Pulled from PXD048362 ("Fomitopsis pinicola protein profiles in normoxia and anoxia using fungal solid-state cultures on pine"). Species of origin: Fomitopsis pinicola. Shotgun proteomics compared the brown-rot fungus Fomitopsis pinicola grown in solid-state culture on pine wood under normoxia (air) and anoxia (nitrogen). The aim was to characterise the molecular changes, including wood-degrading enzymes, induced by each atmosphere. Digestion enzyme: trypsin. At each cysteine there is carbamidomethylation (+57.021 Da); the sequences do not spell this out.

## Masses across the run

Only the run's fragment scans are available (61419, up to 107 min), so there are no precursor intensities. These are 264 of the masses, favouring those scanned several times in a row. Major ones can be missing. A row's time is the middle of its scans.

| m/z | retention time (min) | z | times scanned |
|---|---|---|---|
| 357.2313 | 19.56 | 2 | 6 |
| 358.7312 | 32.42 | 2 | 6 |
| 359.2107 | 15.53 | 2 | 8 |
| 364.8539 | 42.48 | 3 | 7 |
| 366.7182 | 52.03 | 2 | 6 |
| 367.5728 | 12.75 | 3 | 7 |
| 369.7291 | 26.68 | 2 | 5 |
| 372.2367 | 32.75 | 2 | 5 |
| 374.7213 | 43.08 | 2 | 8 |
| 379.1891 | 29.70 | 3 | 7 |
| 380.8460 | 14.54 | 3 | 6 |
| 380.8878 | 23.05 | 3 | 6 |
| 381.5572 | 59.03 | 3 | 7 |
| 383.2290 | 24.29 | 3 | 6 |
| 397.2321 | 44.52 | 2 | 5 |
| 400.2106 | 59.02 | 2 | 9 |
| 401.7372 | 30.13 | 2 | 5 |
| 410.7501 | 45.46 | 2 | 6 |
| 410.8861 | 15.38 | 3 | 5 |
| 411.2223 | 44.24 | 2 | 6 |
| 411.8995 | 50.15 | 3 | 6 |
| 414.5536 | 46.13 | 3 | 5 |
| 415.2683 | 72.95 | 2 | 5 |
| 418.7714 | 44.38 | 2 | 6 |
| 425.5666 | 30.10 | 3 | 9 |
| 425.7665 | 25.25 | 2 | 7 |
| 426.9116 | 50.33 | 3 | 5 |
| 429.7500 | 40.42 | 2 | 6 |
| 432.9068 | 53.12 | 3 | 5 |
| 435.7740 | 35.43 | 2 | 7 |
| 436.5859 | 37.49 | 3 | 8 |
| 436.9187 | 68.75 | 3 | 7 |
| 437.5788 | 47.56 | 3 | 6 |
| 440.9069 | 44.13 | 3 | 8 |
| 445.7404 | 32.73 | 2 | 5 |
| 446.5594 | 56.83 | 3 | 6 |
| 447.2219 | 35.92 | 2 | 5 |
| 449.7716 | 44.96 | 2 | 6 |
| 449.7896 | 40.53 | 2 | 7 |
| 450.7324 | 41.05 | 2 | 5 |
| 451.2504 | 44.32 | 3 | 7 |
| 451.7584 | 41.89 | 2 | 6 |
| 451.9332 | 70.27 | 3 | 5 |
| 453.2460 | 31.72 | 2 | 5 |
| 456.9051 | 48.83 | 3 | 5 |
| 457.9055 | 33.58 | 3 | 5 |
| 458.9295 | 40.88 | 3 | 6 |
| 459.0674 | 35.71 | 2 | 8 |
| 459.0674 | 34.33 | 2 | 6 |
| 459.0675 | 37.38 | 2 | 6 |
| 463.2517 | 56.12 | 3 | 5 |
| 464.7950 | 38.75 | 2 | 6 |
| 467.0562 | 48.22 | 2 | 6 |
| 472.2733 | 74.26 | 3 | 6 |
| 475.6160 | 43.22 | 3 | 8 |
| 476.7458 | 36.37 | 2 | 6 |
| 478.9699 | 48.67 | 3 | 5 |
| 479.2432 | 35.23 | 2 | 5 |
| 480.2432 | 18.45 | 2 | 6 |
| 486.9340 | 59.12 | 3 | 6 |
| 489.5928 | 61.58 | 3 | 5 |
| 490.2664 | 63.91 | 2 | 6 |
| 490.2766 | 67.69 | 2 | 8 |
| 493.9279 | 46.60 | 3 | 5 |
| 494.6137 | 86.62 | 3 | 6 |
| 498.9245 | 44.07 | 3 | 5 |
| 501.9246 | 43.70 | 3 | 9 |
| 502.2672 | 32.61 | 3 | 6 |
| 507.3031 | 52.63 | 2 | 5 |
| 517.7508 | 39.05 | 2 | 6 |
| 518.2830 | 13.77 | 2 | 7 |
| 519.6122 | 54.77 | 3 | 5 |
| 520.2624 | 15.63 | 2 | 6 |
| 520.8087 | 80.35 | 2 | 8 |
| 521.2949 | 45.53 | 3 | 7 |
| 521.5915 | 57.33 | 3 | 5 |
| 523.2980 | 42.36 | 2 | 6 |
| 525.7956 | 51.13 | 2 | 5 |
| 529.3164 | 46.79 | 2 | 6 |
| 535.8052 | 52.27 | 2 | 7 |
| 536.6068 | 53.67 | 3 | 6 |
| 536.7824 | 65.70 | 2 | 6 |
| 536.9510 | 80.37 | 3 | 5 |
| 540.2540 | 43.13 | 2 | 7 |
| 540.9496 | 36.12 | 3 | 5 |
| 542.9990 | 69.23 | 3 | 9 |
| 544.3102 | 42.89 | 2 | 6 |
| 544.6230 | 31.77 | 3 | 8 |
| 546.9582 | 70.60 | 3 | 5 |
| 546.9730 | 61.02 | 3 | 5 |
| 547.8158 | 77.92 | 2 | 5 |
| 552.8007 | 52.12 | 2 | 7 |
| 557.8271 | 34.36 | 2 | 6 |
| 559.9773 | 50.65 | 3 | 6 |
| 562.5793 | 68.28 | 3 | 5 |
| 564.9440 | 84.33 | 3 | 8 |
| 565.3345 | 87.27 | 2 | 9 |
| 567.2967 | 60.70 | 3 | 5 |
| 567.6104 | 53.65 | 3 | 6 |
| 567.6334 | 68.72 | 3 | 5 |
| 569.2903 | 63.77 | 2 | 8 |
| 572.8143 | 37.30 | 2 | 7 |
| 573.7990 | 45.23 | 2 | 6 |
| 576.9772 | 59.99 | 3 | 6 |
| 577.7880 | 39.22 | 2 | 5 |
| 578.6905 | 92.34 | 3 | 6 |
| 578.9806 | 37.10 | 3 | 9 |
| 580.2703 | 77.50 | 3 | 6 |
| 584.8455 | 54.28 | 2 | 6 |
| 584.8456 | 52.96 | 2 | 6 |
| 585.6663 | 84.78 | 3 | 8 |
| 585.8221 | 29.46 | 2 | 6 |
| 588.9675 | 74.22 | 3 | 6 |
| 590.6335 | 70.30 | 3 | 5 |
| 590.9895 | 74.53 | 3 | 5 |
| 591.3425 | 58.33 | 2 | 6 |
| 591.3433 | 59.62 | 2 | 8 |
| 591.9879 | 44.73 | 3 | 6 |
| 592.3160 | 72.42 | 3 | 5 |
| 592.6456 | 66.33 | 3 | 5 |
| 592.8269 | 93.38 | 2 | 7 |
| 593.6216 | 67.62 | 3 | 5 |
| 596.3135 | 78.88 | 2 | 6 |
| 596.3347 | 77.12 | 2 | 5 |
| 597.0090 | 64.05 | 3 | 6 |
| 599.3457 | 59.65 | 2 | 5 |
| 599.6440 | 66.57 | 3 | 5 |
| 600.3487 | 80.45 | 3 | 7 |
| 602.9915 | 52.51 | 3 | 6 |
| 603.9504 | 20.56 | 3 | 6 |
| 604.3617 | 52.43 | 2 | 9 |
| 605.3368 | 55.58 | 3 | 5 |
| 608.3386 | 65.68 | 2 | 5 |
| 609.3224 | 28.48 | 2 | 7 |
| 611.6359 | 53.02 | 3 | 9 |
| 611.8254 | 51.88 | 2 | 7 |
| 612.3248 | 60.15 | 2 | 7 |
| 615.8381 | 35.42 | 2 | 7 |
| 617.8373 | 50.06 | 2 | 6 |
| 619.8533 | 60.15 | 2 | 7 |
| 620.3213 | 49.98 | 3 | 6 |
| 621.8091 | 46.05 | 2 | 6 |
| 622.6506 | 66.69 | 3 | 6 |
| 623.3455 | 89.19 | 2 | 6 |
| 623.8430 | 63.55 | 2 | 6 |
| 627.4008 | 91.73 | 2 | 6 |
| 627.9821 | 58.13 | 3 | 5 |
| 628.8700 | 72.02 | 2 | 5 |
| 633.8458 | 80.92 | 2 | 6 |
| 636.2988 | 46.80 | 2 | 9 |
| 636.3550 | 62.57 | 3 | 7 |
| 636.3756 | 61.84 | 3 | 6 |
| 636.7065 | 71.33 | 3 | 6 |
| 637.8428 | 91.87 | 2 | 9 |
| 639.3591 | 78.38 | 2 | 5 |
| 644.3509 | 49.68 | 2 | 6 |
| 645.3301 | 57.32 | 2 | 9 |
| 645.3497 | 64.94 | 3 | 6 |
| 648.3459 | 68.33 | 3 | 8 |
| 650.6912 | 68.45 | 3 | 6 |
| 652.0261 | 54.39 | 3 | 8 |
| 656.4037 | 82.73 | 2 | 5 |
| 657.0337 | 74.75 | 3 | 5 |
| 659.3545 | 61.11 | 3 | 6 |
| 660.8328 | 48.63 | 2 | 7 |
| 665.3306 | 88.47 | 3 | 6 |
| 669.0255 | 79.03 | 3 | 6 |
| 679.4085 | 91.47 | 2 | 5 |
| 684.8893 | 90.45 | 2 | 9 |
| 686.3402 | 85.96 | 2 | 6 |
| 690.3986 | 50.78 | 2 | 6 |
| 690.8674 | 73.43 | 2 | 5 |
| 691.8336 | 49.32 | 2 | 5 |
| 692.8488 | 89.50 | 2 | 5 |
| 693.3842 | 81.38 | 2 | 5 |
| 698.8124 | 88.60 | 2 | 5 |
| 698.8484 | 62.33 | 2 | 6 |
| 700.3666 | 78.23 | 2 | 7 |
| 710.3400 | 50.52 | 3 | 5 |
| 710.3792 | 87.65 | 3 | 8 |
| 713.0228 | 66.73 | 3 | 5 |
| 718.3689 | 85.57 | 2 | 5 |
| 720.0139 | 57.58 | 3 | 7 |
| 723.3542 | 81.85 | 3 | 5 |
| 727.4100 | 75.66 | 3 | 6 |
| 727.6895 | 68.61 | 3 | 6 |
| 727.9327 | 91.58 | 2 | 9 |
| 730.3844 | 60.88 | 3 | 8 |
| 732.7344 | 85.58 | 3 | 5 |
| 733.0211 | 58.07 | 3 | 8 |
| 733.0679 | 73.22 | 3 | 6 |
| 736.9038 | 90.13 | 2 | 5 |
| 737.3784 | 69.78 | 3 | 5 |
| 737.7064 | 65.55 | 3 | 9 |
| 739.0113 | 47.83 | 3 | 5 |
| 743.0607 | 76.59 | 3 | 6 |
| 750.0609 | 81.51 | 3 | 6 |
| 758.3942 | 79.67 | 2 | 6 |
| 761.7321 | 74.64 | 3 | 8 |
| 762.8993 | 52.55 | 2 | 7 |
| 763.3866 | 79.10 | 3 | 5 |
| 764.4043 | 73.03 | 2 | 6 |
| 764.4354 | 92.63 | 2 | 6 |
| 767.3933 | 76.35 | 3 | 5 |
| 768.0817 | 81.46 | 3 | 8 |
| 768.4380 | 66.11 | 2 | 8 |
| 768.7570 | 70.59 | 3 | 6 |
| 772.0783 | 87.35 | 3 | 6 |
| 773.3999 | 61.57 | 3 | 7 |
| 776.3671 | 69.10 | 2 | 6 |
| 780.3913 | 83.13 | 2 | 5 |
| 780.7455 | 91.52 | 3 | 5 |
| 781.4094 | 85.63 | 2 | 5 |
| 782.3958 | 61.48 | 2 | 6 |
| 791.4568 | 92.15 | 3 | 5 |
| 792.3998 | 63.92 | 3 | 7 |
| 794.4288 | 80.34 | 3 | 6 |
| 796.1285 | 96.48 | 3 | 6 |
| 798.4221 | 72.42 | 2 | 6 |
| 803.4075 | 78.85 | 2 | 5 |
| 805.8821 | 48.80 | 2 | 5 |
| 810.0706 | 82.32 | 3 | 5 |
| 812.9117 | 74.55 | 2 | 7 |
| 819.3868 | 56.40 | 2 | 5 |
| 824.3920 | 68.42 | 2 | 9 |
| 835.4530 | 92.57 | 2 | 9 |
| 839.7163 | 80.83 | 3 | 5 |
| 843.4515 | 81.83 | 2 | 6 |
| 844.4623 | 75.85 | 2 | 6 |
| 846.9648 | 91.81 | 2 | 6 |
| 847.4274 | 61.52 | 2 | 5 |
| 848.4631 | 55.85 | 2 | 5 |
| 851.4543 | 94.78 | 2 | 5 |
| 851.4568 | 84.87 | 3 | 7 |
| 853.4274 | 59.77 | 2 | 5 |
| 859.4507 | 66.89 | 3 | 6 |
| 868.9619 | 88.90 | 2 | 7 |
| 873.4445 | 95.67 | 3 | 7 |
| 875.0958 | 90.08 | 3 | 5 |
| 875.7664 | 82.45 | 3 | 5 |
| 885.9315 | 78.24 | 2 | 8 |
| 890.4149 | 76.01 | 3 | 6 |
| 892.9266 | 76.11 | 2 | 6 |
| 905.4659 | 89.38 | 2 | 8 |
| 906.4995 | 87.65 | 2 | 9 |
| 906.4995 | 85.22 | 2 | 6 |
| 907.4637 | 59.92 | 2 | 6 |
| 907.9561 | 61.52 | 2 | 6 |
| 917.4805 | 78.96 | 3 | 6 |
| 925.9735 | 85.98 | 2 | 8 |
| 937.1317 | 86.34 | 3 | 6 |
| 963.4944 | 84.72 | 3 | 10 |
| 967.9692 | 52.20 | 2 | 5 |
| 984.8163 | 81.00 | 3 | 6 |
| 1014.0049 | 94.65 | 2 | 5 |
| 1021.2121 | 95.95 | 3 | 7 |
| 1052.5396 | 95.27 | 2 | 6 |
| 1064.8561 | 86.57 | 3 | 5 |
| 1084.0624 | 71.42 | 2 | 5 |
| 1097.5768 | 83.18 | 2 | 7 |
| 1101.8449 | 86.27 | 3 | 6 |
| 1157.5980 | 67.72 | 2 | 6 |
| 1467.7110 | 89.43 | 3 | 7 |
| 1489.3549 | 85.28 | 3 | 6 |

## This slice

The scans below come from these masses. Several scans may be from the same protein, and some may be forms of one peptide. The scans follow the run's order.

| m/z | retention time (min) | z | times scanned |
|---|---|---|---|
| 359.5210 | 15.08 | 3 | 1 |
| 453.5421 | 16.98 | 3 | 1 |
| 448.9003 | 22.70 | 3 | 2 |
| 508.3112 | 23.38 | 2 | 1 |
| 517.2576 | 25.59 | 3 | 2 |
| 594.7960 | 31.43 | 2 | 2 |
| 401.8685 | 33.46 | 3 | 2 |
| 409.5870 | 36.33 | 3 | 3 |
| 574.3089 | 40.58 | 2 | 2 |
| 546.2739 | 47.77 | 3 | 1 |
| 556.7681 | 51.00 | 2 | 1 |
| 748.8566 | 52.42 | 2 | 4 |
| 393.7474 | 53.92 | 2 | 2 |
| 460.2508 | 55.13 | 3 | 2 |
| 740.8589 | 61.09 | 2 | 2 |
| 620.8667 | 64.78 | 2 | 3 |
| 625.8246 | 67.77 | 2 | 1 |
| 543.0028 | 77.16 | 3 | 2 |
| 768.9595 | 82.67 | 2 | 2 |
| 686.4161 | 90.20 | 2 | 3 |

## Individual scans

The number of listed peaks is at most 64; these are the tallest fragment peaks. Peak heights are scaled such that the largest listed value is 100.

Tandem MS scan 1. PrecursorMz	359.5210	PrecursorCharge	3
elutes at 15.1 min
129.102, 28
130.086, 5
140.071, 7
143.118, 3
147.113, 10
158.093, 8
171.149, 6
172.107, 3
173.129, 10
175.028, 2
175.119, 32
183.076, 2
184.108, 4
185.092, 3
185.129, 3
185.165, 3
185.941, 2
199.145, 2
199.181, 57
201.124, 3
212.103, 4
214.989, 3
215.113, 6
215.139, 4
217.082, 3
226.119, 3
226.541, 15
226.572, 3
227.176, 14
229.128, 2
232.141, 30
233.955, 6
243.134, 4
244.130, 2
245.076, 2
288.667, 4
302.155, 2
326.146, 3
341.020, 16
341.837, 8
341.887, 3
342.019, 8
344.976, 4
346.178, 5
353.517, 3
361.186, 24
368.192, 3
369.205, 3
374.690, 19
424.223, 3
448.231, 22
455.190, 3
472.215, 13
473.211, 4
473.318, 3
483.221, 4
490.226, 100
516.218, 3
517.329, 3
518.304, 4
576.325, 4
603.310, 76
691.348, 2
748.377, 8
Likeliest peptide: QTVGDKSWR
How sure: 99%
Explained peaks: y1 +R = 175.119; y3 +SW = 448.231; y4 +K = 576.325; y4^2 = 288.667; y5 +D = 691.348; y5^2 = 346.178; y6 +G = 748.377; y6^2 = 374.690; y7^2 +V = 424.223; y1-NH3 = 158.093; b2-H2O = 212.103; b4-H2O = 368.192; b5-H2O = 483.221; precursor-H2O^3 = 353.517

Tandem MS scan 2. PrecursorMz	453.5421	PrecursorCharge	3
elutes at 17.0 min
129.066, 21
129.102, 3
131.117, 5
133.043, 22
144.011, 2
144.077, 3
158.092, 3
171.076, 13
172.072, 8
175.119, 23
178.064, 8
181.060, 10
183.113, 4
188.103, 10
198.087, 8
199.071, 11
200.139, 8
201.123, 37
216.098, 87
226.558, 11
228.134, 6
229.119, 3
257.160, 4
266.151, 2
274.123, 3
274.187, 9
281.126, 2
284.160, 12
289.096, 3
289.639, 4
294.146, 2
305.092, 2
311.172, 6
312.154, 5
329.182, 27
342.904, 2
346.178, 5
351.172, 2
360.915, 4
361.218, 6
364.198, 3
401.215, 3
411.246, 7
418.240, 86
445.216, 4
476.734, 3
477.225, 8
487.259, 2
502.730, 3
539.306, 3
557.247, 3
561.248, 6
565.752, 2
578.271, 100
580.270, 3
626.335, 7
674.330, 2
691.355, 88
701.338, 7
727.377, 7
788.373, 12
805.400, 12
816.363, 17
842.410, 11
Likeliest peptide: DLCQDTSQHVR
How sure: 99%
Explained peaks: y1 +R = 175.119; y2 +V = 274.187; y3 +H = 411.246; y4 +Q = 539.306; y5 +S = 626.335; y6 +T = 727.377; y6^2 = 364.198; y7 +D = 842.410; y9^2 +CQ = 565.752; b2 +DL = 229.119; y1-NH3 = 158.092; y2-NH3 = 257.160; y8-H2O^2 = 476.734; y8-NH3^2 = 477.225; y9-NH3^2 = 557.247; a2 = 201.123; imm. C(cam) = 133.043
Further peaks fit a co-eluting peptide: TNLCGSVR/2 at m/z 453.73, with b2 = 216.098; b3 = 329.182; y3 = 361.218; y4 = 418.240; y5 = 578.271; y6 = 691.355; y7 = 805.400

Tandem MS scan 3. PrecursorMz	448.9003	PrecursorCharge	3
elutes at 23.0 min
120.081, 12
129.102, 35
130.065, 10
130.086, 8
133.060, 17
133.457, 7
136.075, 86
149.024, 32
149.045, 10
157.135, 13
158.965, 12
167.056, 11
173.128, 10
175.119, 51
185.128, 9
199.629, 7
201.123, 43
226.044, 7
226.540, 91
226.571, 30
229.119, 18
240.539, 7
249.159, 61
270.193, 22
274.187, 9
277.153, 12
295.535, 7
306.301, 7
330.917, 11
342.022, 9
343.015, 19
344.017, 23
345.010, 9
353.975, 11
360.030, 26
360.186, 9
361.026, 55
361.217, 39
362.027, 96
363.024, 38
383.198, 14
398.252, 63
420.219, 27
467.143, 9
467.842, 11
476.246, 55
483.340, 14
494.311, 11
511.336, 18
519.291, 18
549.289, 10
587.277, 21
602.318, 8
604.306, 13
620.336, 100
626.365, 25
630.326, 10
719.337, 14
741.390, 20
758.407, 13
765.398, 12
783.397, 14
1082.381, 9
Likeliest peptide: RLQLDDQDSVR
How sure: 99%
Explained peaks: y1 +R = 175.119; y2 +V = 274.187; y3 +S = 361.217; y4 +D = 476.246; y5 +Q = 604.306; y6 +D = 719.337; b2 +RL = 270.193; b3 +Q = 398.252; b3^2 = 199.629; b4 +L = 511.336; b5 +D = 626.365; b6 +D = 741.390; y5-NH3 = 587.277; b4-NH3 = 494.311; a4 = 483.340
Further peaks fit a co-eluting peptide: LYTVSTGR/2 at m/z 448.75, with b2 = 277.153; y4 = 420.219; y5 = 519.291; y6 = 620.336; y7 = 783.397

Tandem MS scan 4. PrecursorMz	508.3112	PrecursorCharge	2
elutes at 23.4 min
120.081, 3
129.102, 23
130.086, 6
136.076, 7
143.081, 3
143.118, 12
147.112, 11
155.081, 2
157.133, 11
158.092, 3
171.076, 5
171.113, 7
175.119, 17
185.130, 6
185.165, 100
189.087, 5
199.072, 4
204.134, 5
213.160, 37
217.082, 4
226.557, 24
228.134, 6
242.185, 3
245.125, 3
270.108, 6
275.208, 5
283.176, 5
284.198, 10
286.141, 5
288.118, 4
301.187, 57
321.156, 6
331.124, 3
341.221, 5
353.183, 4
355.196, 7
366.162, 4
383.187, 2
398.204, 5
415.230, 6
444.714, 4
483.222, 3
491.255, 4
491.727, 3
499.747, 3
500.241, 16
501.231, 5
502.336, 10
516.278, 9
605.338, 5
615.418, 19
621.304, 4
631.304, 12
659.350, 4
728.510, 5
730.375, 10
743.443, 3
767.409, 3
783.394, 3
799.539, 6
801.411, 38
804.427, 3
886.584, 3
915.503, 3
Likeliest peptide: ESAIINLKK
How sure: 90%
Explained peaks: y1 +K = 147.112; y2 +K = 275.208; y4 +NL = 502.336; y5 +I = 615.418; y6 +I = 728.510; y7 +A = 799.539; y8 +S = 886.584; b2 +ES = 217.082; b3 +A = 288.118; y1-H2O = 129.102; y1-NH3 = 130.086; b2-H2O = 199.072; b3-H2O = 270.108; b4-H2O = 383.187; a2 = 189.087
Further peaks fit a co-eluting peptide: VIAVDTNPGK/2 at m/z 507.28, with y2 = 204.134; b2 = 213.160; b3 = 284.198; y3 = 301.187; y4 = 415.230; y5 = 516.278; y6 = 631.304; y7 = 730.375; y8 = 801.411

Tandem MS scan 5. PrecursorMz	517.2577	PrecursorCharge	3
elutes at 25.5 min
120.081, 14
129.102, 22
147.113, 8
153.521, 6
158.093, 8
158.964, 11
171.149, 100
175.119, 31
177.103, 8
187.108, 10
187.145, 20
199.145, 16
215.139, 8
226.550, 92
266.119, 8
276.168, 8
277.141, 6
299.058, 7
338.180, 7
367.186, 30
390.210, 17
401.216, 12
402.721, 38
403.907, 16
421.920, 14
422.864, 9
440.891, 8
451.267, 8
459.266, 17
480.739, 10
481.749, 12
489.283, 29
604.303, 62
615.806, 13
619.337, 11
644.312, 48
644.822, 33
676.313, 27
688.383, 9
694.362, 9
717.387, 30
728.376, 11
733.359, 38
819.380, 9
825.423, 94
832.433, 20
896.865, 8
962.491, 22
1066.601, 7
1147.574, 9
Likeliest peptide: VVGM[Oxidation]GQHPNYLYR
How sure: 99%
Explained peaks: y1 +R = 175.119; y2 +Y = 338.180; y3 +L = 451.267; y5 +NY = 728.376; y6 +P = 825.423; y7 +H = 962.491; y7^2 = 481.749; y9 +GQ = 1147.574; y11^2 +GM[Oxidation] = 676.313; b2 +VV = 199.145; y1-NH3 = 158.093; y11-CH4SO^2 = 644.312; a2 = 171.149

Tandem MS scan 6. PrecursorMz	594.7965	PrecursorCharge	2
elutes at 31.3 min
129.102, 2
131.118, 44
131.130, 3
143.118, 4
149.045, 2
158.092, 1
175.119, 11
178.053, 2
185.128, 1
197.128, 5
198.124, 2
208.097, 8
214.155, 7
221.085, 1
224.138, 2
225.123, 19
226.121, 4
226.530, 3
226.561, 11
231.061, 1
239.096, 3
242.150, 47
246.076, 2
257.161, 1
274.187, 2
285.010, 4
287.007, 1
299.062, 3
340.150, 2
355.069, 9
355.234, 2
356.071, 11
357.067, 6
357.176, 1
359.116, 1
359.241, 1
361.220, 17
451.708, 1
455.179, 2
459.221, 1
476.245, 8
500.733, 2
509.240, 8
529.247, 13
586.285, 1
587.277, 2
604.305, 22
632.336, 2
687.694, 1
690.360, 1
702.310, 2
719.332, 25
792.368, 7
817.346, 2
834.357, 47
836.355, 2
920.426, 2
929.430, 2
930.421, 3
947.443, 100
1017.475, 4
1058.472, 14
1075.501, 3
Against scan 3, this peptide measures about 156.10 Da lighter. Shared peaks include scan 3's y1, y2, y3, y4, y5 and y6. Shifted by that mass: that scan's b3 to 242.150 (b2 here), b4 to 355.234 (b3 here).
Likeliest peptide: LQLDDQDSVR
How sure: 99%
Explained peaks: y1 +R = 175.119; y2 +V = 274.187; y3 +S = 361.220; y4 +D = 476.245; y5 +Q = 604.305; y6 +D = 719.332; y7 +D = 834.357; y8 +L = 947.443; y9 +Q = 1075.501; b2 +LQ = 242.150; b3 +L = 355.234; y1-NH3 = 158.092; y2-NH3 = 257.161; y4-NH3 = 459.221; y5-NH3 = 587.277; y6-NH3 = 702.310; y8-H2O = 929.430; y8-NH3 = 930.421; y9-NH3 = 1058.472; y9-H2O^2 = 529.247; b2-H2O = 224.138; b2-NH3 = 225.123; a2 = 214.155; precursor-NH3^2 = 586.285; int(DD) = 231.061; int(QLD) = 357.176
Further peaks fit a co-eluting peptide: GIPQCGTDALR/2 at m/z 594.30, with y3 = 359.241; y6 = 632.336; y7 = 792.368; y8 = 920.426; y9 = 1017.475

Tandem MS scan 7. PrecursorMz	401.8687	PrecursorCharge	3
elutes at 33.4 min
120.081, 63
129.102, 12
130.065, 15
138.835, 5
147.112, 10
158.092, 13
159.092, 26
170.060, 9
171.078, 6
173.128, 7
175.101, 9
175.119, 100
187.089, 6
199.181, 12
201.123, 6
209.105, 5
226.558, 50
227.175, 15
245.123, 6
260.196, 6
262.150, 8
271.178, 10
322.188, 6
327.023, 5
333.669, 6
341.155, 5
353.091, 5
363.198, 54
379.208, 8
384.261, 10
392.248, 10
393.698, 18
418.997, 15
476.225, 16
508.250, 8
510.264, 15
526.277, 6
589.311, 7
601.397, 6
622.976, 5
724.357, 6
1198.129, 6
Likeliest peptide: LAHGEWFTSR
How sure: 99%
Explained peaks: y1 +R = 175.119; y2 +S = 262.150; y3 +T = 363.198; y4 +F = 510.264; b3 +LAH = 322.188; b4 +G = 379.208; b5 +E = 508.250; y1-NH3 = 158.092; y2-NH3 = 245.123; int(AH) = 209.105; imm. F = 120.081; imm. W = 159.092

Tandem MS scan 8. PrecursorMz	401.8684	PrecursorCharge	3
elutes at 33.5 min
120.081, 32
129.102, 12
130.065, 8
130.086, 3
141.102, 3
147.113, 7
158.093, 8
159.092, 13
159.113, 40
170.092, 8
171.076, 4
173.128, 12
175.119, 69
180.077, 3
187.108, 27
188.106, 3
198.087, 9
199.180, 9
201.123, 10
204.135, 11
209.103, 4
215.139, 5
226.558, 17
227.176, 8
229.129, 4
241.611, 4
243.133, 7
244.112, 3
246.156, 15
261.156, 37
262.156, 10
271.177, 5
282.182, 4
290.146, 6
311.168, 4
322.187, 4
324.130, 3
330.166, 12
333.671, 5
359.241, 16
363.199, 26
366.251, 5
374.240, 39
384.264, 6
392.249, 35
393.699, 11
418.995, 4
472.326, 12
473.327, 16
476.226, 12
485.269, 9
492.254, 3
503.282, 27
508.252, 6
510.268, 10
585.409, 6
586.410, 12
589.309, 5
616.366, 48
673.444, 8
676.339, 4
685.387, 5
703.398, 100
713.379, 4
Same precursor as scan 7 and at about the same time. Shared peaks include scan 7's b3, b5, y1, y3 and y4.
Likeliest peptide: LAHGEWFTSR
How sure: 99%
Explained peaks: y1 +R = 175.119; y3 +TS = 363.199; y4 +F = 510.268; b3 +LAH = 322.187; b5 +GE = 508.252; y1-NH3 = 158.093; y4-H2O = 492.254; int(HGE) = 324.130; imm. F = 120.081; imm. W = 159.092
Further peaks fit a co-eluting peptide: VSLELGGK/2 at m/z 401.74, with y1 = 147.113; b2 = 187.108; y2 = 204.135; y3 = 261.156; y4 = 374.240; y5 = 503.282; y6 = 616.366; y7 = 703.398

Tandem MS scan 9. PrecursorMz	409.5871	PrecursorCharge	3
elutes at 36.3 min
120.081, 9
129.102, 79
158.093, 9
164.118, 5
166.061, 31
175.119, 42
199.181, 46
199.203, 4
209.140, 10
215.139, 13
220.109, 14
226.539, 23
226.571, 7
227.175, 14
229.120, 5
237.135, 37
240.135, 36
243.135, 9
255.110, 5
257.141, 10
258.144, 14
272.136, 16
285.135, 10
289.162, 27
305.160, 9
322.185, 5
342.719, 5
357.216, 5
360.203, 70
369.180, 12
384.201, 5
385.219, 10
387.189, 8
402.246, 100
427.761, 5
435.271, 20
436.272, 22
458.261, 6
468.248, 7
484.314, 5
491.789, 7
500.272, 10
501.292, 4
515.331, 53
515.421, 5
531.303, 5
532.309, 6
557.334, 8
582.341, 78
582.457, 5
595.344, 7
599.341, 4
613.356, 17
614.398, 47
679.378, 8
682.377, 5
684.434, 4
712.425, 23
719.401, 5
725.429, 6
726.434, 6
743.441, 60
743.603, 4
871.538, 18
Likeliest peptide: LLEKEVILNR
How sure: 99%
Explained peaks: y1 +R = 175.119; y2 +N = 289.162; y3 +L = 402.246; y4 +I = 515.331; y5 +V = 614.398; y6 +E = 743.441; y7 +K = 871.538; y7^2 = 436.272; y9^2 +LE = 557.334; b2 +LL = 227.175; b4 +EK = 484.314; b5 +E = 613.356; b6 +V = 712.425; y1-NH3 = 158.093; y2-NH3 = 272.136; y3-NH3 = 385.219; y6-H2O = 725.429; y7-NH3^2 = 427.761; y8-H2O^2 = 491.789; b5-H2O = 595.344; a2 = 199.181; a6 = 684.434; int(LE-CO) = 215.139; int(EV) = 229.120; int(EK-H2O) = 240.135; int(LE) = 243.135; int(EK) = 258.144; int(KEV) = 357.216; int(EKE-H2O) = 369.180; int(EKE) = 387.189; int(LEKE) = 500.272

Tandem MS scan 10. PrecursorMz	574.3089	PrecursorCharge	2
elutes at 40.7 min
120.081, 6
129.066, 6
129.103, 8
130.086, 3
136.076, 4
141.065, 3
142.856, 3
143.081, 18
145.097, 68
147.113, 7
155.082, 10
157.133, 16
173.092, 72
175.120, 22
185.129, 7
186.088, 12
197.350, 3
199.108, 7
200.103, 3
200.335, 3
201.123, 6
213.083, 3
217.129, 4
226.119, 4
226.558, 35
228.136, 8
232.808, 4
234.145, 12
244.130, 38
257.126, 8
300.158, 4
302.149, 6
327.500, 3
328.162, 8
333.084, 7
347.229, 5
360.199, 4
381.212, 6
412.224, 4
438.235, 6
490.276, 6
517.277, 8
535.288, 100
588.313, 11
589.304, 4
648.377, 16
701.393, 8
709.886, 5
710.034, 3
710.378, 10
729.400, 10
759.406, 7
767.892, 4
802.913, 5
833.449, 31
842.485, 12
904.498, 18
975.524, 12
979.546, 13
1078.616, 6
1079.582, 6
Likeliest peptide: TAAAGQIPGFSK
How sure: 99%
Explained peaks: y1 +K = 147.113; y2 +S = 234.145; y3 +F = 381.212; y4 +G = 438.235; y5 +P = 535.288; y6 +I = 648.377; y8 +GQ = 833.449; y9 +A = 904.498; y10 +A = 975.524; b2 +TA = 173.092; b3 +A = 244.130; b8 = 710.378; y1-H2O = 129.103; y1-NH3 = 130.086; y5-H2O = 517.277; y7-NH3 = 759.406; b2-H2O = 155.082; b3-H2O = 226.119; a2 = 145.097; int(AG) = 129.066; int(AA) = 143.081; int(GQ) = 186.088; int(AAG) = 200.103; int(AGQ) = 257.126; int(PGF) = 302.149; int(AAGQ) = 328.162; imm. F = 120.081
Further peaks fit a co-eluting peptide: IADGPDAVHIQQIGQR/3 at m/z 573.30, with y1 = 175.120; b2 = 185.129; b3 = 300.158; y3 = 360.199; y6 = 729.400; y7 = 842.485; y8 = 979.546; y9 = 1078.616

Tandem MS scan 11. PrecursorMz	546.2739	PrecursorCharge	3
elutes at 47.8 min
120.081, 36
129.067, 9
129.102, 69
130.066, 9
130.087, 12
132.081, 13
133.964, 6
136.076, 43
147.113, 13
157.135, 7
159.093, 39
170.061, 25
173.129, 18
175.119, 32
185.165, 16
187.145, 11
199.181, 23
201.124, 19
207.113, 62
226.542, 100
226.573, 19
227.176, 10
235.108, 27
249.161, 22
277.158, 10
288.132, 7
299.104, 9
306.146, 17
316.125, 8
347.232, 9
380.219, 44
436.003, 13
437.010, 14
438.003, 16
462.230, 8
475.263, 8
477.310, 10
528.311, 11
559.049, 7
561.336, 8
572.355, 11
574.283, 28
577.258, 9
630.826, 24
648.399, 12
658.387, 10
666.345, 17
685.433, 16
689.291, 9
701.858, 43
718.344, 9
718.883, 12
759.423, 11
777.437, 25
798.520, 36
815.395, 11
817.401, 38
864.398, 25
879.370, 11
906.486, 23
Likeliest peptide: SFAALGTDDTPMVRR
How sure: 99%
Explained peaks: y1 +R = 175.119; y4 +MVR = 561.336; y5 +P = 658.387; y6 +T = 759.423; y6^2 = 380.219; y10^2 = 574.283; y11^2 +L = 630.826; y12^2 +A = 666.345; y13^2 +A = 701.858; b2 +SF = 235.108; b3 +A = 306.146; b3-H2O = 288.132; a2 = 207.113; imm. F = 120.081

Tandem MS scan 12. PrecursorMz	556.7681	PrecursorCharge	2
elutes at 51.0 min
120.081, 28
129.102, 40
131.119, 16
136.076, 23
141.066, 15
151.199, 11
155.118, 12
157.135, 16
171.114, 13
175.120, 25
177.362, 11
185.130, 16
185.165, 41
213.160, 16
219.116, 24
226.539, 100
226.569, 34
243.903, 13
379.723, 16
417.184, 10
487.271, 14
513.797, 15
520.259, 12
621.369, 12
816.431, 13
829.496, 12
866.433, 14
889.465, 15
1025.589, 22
Likeliest peptide: no confident match

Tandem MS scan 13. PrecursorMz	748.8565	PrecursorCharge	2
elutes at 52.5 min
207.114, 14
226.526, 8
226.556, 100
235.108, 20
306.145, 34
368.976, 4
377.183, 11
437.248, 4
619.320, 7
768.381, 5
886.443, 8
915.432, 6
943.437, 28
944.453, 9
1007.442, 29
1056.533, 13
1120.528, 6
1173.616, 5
Against scan 11, this peptide measures about 140.10 Da lighter. Shared peaks include that scan's b2 and b3. Moved by the same mass: that scan's y6 to 619.320 (y5 here).
Likeliest peptide: SFAALGTDDTPM[Oxidation]VR
How sure: 90%
Explained peaks: y5 = 619.320; y9 = 1007.442; y10 +L = 1120.528; b2 +SF = 235.108; b3 +A = 306.145; b4 +A = 377.183; y10-CH4SO = 1056.533; a2 = 207.114

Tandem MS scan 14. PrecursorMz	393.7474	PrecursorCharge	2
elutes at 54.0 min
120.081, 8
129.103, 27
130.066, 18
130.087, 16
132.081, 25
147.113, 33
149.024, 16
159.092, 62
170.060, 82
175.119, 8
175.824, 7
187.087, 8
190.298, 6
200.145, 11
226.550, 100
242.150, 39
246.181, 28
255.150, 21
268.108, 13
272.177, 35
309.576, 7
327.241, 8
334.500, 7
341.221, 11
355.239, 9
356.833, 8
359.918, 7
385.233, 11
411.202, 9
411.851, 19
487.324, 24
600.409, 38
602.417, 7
Likeliest peptide: WLGALVK
How sure: 95%
Explained peaks: y1 +K = 147.113; y2 +V = 246.181; y5 +GAL = 487.324; y6 +L = 600.409; y1-H2O = 129.103; y1-NH3 = 130.087; a2 = 272.177; precursor-NH3^2 = 385.233; int(LGA) = 242.150; int(GALV) = 341.221; imm. W = 159.092

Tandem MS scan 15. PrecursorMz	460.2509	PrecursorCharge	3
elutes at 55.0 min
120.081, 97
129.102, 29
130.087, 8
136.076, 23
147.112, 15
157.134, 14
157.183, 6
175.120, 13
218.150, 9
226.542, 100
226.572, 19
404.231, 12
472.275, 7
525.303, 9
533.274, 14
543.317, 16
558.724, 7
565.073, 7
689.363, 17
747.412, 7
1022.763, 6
Likeliest peptide: KLTEAFGVEWAK
How sure: 99%
Explained peaks: y1 +K = 147.112; y2 +A = 218.150; y3 +W = 404.231; y4 +E = 533.274; y6 +GV = 689.363; b4 = 472.275; b5 +A = 543.317; b7 +FG = 747.412; y1-H2O = 129.102; y1-NH3 = 130.087; b5-H2O = 525.303; imm. F = 120.081

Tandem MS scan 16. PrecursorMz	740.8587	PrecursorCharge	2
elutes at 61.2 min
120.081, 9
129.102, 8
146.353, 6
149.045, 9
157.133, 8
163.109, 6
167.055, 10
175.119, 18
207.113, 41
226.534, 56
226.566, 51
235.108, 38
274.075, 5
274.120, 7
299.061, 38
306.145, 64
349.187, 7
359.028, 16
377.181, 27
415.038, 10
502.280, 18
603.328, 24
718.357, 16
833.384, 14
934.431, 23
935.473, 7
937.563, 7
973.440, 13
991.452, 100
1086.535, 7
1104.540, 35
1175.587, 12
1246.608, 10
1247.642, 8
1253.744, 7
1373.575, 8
Compared with scan 13, this peptide measures about 16.00 Da lighter. Shared peaks include scan 13's b2, b3 and b4. Moved by the same mass: that scan's y5 to 603.328, y9 to 991.452, y10 to 1104.540.
Likeliest peptide: SFAALGTDDTPMVR
How sure: 99%
Explained peaks: y1 +R = 175.119; y4 +PMV = 502.280; y5 +T = 603.328; y6 +D = 718.357; y7 +D = 833.384; y8 +T = 934.431; y9 +G = 991.452; y10 +L = 1104.540; y12 +AA = 1246.608; b2 +SF = 235.108; b3 +A = 306.145; b4 +A = 377.181; y9-H2O = 973.440; y10-H2O = 1086.535; a2 = 207.113; a4 = 349.187; imm. F = 120.081

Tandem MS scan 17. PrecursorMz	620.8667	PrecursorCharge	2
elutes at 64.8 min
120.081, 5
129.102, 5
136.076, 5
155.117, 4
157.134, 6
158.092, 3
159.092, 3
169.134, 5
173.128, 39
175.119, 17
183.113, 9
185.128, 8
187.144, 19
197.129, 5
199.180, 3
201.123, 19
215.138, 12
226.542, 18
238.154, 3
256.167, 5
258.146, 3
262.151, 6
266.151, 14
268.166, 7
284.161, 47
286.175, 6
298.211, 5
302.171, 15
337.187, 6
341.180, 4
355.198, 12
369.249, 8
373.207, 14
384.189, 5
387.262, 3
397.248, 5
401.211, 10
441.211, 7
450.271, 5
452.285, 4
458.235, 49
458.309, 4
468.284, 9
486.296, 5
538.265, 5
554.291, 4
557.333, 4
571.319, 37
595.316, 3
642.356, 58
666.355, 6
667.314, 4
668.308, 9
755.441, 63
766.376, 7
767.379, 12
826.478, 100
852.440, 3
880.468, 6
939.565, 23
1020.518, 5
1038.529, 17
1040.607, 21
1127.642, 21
Likeliest peptide: ISTIALALGPER
How sure: 99%
Explained peaks: y1 +R = 175.119; y3 +PE = 401.211; y4 +G = 458.235; y5 +L = 571.319; y6 +A = 642.356; y7 +L = 755.441; y8 +A = 826.478; y9 +I = 939.565; y10 +T = 1040.607; y11 +S = 1127.642; b2 +IS = 201.123; b3 +T = 302.171; b5 +IA = 486.296; y1-NH3 = 158.092; y3-NH3 = 384.189; y4-NH3 = 441.211; y5-NH3 = 554.291; b2-H2O = 183.113; b3-H2O = 284.161; b4-H2O = 397.248; b5-H2O = 468.284; a2 = 173.128; int(IA-CO) = 157.134; int(IA) = 185.128; int(TI-CO) = 187.144; int(TI-H2O) = 197.129; int(TI) = 215.138; int(ALA) = 256.167; int(LGP) = 268.166; int(TIA) = 286.175; int(IAL) = 298.211; int(IALA) = 369.249; int(STIA) = 373.207

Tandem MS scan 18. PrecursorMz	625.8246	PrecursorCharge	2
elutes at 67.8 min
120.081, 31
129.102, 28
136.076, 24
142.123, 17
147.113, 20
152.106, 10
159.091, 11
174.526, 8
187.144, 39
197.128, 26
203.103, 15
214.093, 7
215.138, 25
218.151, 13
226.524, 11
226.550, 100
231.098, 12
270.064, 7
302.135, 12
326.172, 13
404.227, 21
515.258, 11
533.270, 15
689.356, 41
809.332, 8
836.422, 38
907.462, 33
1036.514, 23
Against scan 15, this peptide measures about 128.10 Da lighter. Shared peaks include that scan's y1, y2, y3, y4 and y6.
Likeliest peptide: LTEAFGVEWAK
How sure: 99%
Explained peaks: y1 +K = 147.113; y2 +A = 218.151; y3 +W = 404.227; y4 +E = 533.270; y6 +GV = 689.356; y7 +F = 836.422; y8 +A = 907.462; y9 +E = 1036.514; b2 +LT = 215.138; y1-H2O = 129.102; y4-H2O = 515.258; b2-H2O = 197.128; b3-H2O = 326.172; a2 = 187.144; int(TE-CO) = 203.103; int(TE) = 231.098; int(TEA) = 302.135; imm. F = 120.081; imm. W = 159.091

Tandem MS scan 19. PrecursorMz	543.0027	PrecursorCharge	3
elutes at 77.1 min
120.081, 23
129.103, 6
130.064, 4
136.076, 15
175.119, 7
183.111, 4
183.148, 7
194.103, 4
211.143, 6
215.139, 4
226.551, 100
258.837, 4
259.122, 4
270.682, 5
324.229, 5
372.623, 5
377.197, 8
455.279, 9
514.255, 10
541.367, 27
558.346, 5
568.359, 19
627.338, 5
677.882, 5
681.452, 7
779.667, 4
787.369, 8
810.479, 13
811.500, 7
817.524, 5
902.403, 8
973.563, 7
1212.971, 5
Likeliest peptide: VRQAIIEYIPLLAK
How sure: 90%
Explained peaks: y5 = 541.367; y7 +YI = 817.524; b4 = 455.279; b5 +I = 568.359; b6 +I = 681.452; b7 +E = 810.479; b8 +Y = 973.563; y1-H2O = 129.103; b2-NH3^2 = 120.081; int(IPL) = 324.229; imm. Y = 136.076

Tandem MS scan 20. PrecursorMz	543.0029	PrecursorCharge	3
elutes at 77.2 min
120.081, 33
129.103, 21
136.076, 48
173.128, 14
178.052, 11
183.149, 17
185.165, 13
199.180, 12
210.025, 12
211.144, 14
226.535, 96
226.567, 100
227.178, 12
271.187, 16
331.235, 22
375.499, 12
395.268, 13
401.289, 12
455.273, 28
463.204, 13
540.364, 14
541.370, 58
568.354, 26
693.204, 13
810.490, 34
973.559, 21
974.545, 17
Same precursor as scan 19 and at about the same time. The peaks in common include scan 19's b4, b5, b7, b8 and y5.
Likeliest peptide: VRQAIIEYIPLLAK
How sure: 90%
Explained peaks: y3 +LAK = 331.235; y5 +PL = 541.370; y5^2 = 271.187; b4 = 455.273; b5 +I = 568.354; b7 +IE = 810.490; b8 +Y = 973.559; y1-H2O = 129.103; b2-NH3^2 = 120.081; a5 = 540.364; int(IP-CO) = 183.149; int(II-CO) = 199.180; int(IP) = 211.144; int(II) = 227.178; int(PLLA) = 395.268; imm. Y = 136.076

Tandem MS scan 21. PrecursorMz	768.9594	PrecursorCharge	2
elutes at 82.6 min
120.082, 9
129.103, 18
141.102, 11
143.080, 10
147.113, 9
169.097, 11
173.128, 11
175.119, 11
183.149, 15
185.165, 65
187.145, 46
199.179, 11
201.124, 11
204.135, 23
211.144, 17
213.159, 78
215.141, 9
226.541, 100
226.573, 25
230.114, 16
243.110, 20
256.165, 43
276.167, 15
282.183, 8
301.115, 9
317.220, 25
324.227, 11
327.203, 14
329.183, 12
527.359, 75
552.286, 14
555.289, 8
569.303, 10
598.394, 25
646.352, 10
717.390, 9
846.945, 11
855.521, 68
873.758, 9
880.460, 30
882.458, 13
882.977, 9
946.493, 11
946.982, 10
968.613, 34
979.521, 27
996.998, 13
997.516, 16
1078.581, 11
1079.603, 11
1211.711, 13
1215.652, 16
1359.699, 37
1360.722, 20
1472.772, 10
Likeliest peptide: AALANQISGLAPLLGK
How sure: 99%
Explained peaks: y1 +K = 147.113; y2 +G = 204.135; y3 +L = 317.220; y5 +PL = 527.359; y6 +A = 598.394; y9 +SGL = 855.521; y10 +I = 968.613; b2 +AA = 143.080; b3 +L = 256.165; b4 +A = 327.203; b6 +NQ = 569.303; y1-H2O = 129.103; b6-NH3 = 552.286; int(LAP) = 282.183; int(PLL) = 324.227; int(QIS) = 329.183

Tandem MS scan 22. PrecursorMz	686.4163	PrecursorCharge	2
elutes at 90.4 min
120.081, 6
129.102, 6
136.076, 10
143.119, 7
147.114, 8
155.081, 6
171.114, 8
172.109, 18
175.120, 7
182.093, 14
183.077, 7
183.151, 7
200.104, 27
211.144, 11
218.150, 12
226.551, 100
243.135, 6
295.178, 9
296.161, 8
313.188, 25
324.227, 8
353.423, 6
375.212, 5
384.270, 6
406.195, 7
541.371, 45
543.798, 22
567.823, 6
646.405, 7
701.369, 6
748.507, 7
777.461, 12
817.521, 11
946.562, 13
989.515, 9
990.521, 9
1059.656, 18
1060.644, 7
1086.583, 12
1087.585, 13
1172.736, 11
Compared with scan 19, the neutral mass is about 255.17 Da lighter. Recurring here: that scan's y5 and y7. Moved by the same mass: that scan's b4 to 200.104 (b2 here), b5 to 313.188 (b3 here).
Likeliest peptide: QAIIEYIPLLAK
How sure: 99%
Explained peaks: y1 +K = 147.114; y2 +A = 218.150; y5 +PLL = 541.371; y7 +YI = 817.521; y8 +E = 946.562; y9 +I = 1059.656; y10 +I = 1172.736; b2 +QA = 200.104; b3 +I = 313.188; y1-H2O = 129.102; b2-H2O = 182.093; b2-NH3 = 183.077; b3-H2O = 295.178; b3-NH3 = 296.161; a2 = 172.109; int(IP-CO) = 183.151; int(IP) = 211.144; int(IE) = 243.135; int(IPL) = 324.227; imm. Y = 136.076

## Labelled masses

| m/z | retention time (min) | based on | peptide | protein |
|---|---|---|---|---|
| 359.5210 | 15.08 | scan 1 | QTVGDKSWR | ARM repeat-containing protein (S8FSW9) |
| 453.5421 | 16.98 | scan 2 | DLCQDTSQHVR | ARM repeat-containing protein (S8FSW9) |
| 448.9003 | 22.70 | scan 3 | RLQLDDQDSVR | ARM repeat-containing protein (S8FSW9) |
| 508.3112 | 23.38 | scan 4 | ESAIINLKK | ARM repeat-containing protein (S8FSW9) |
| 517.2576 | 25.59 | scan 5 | VVGM[Oxidation]GQHPNYLYR | ARM repeat-containing protein (S8FSW9) |
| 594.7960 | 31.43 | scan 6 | LQLDDQDSVR | ARM repeat-containing protein (S8FSW9) |
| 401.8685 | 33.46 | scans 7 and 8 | LAHGEWFTSR | ARM repeat-containing protein (S8FSW9) |
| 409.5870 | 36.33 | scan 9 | LLEKEVILNR | ARM repeat-containing protein (S8FSW9) |
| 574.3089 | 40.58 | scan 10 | TAAAGQIPGFSK | ARM repeat-containing protein (S8FSW9) |
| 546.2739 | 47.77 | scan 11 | SFAALGTDDTPMVRR | ARM repeat-containing protein (S8FSW9) |
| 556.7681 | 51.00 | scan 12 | no label | - |
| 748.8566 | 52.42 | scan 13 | SFAALGTDDTPM[Oxidation]VR | ARM repeat-containing protein (S8FSW9) |
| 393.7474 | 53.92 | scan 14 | WLGALVK | ARM repeat-containing protein (S8FSW9) |
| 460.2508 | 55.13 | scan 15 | KLTEAFGVEWAK | ARM repeat-containing protein (S8FSW9) |
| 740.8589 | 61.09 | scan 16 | SFAALGTDDTPMVR | ARM repeat-containing protein (S8FSW9) |
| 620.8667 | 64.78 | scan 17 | ISTIALALGPER | ARM repeat-containing protein (S8FSW9) |
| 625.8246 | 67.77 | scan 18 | LTEAFGVEWAK | ARM repeat-containing protein (S8FSW9) |
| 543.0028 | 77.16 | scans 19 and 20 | VRQAIIEYIPLLAK | ARM repeat-containing protein (S8FSW9) |
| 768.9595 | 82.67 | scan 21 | AALANQISGLAPLLGK | ARM repeat-containing protein (S8FSW9) |
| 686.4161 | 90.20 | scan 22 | QAIIEYIPLLAK | ARM repeat-containing protein (S8FSW9) |

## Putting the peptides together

- Scans 1, 2, 3, 4, 5, 6, 7, 8, 9, 10, 11, 13, 14, 15, 16, 17, 18, 19, 20, 21 and 22: 18 peptides of ARM repeat-containing protein (FOMPIDRAFT_1021981, S8FSW9, Fomitopsis schrenkii). These scans cover residues 35-46, 136-145, 170-184, 189-195, 212-222, 251-259, 301-322, 329-355, 416-429, 457-476 and 483-495 of its 593 residues.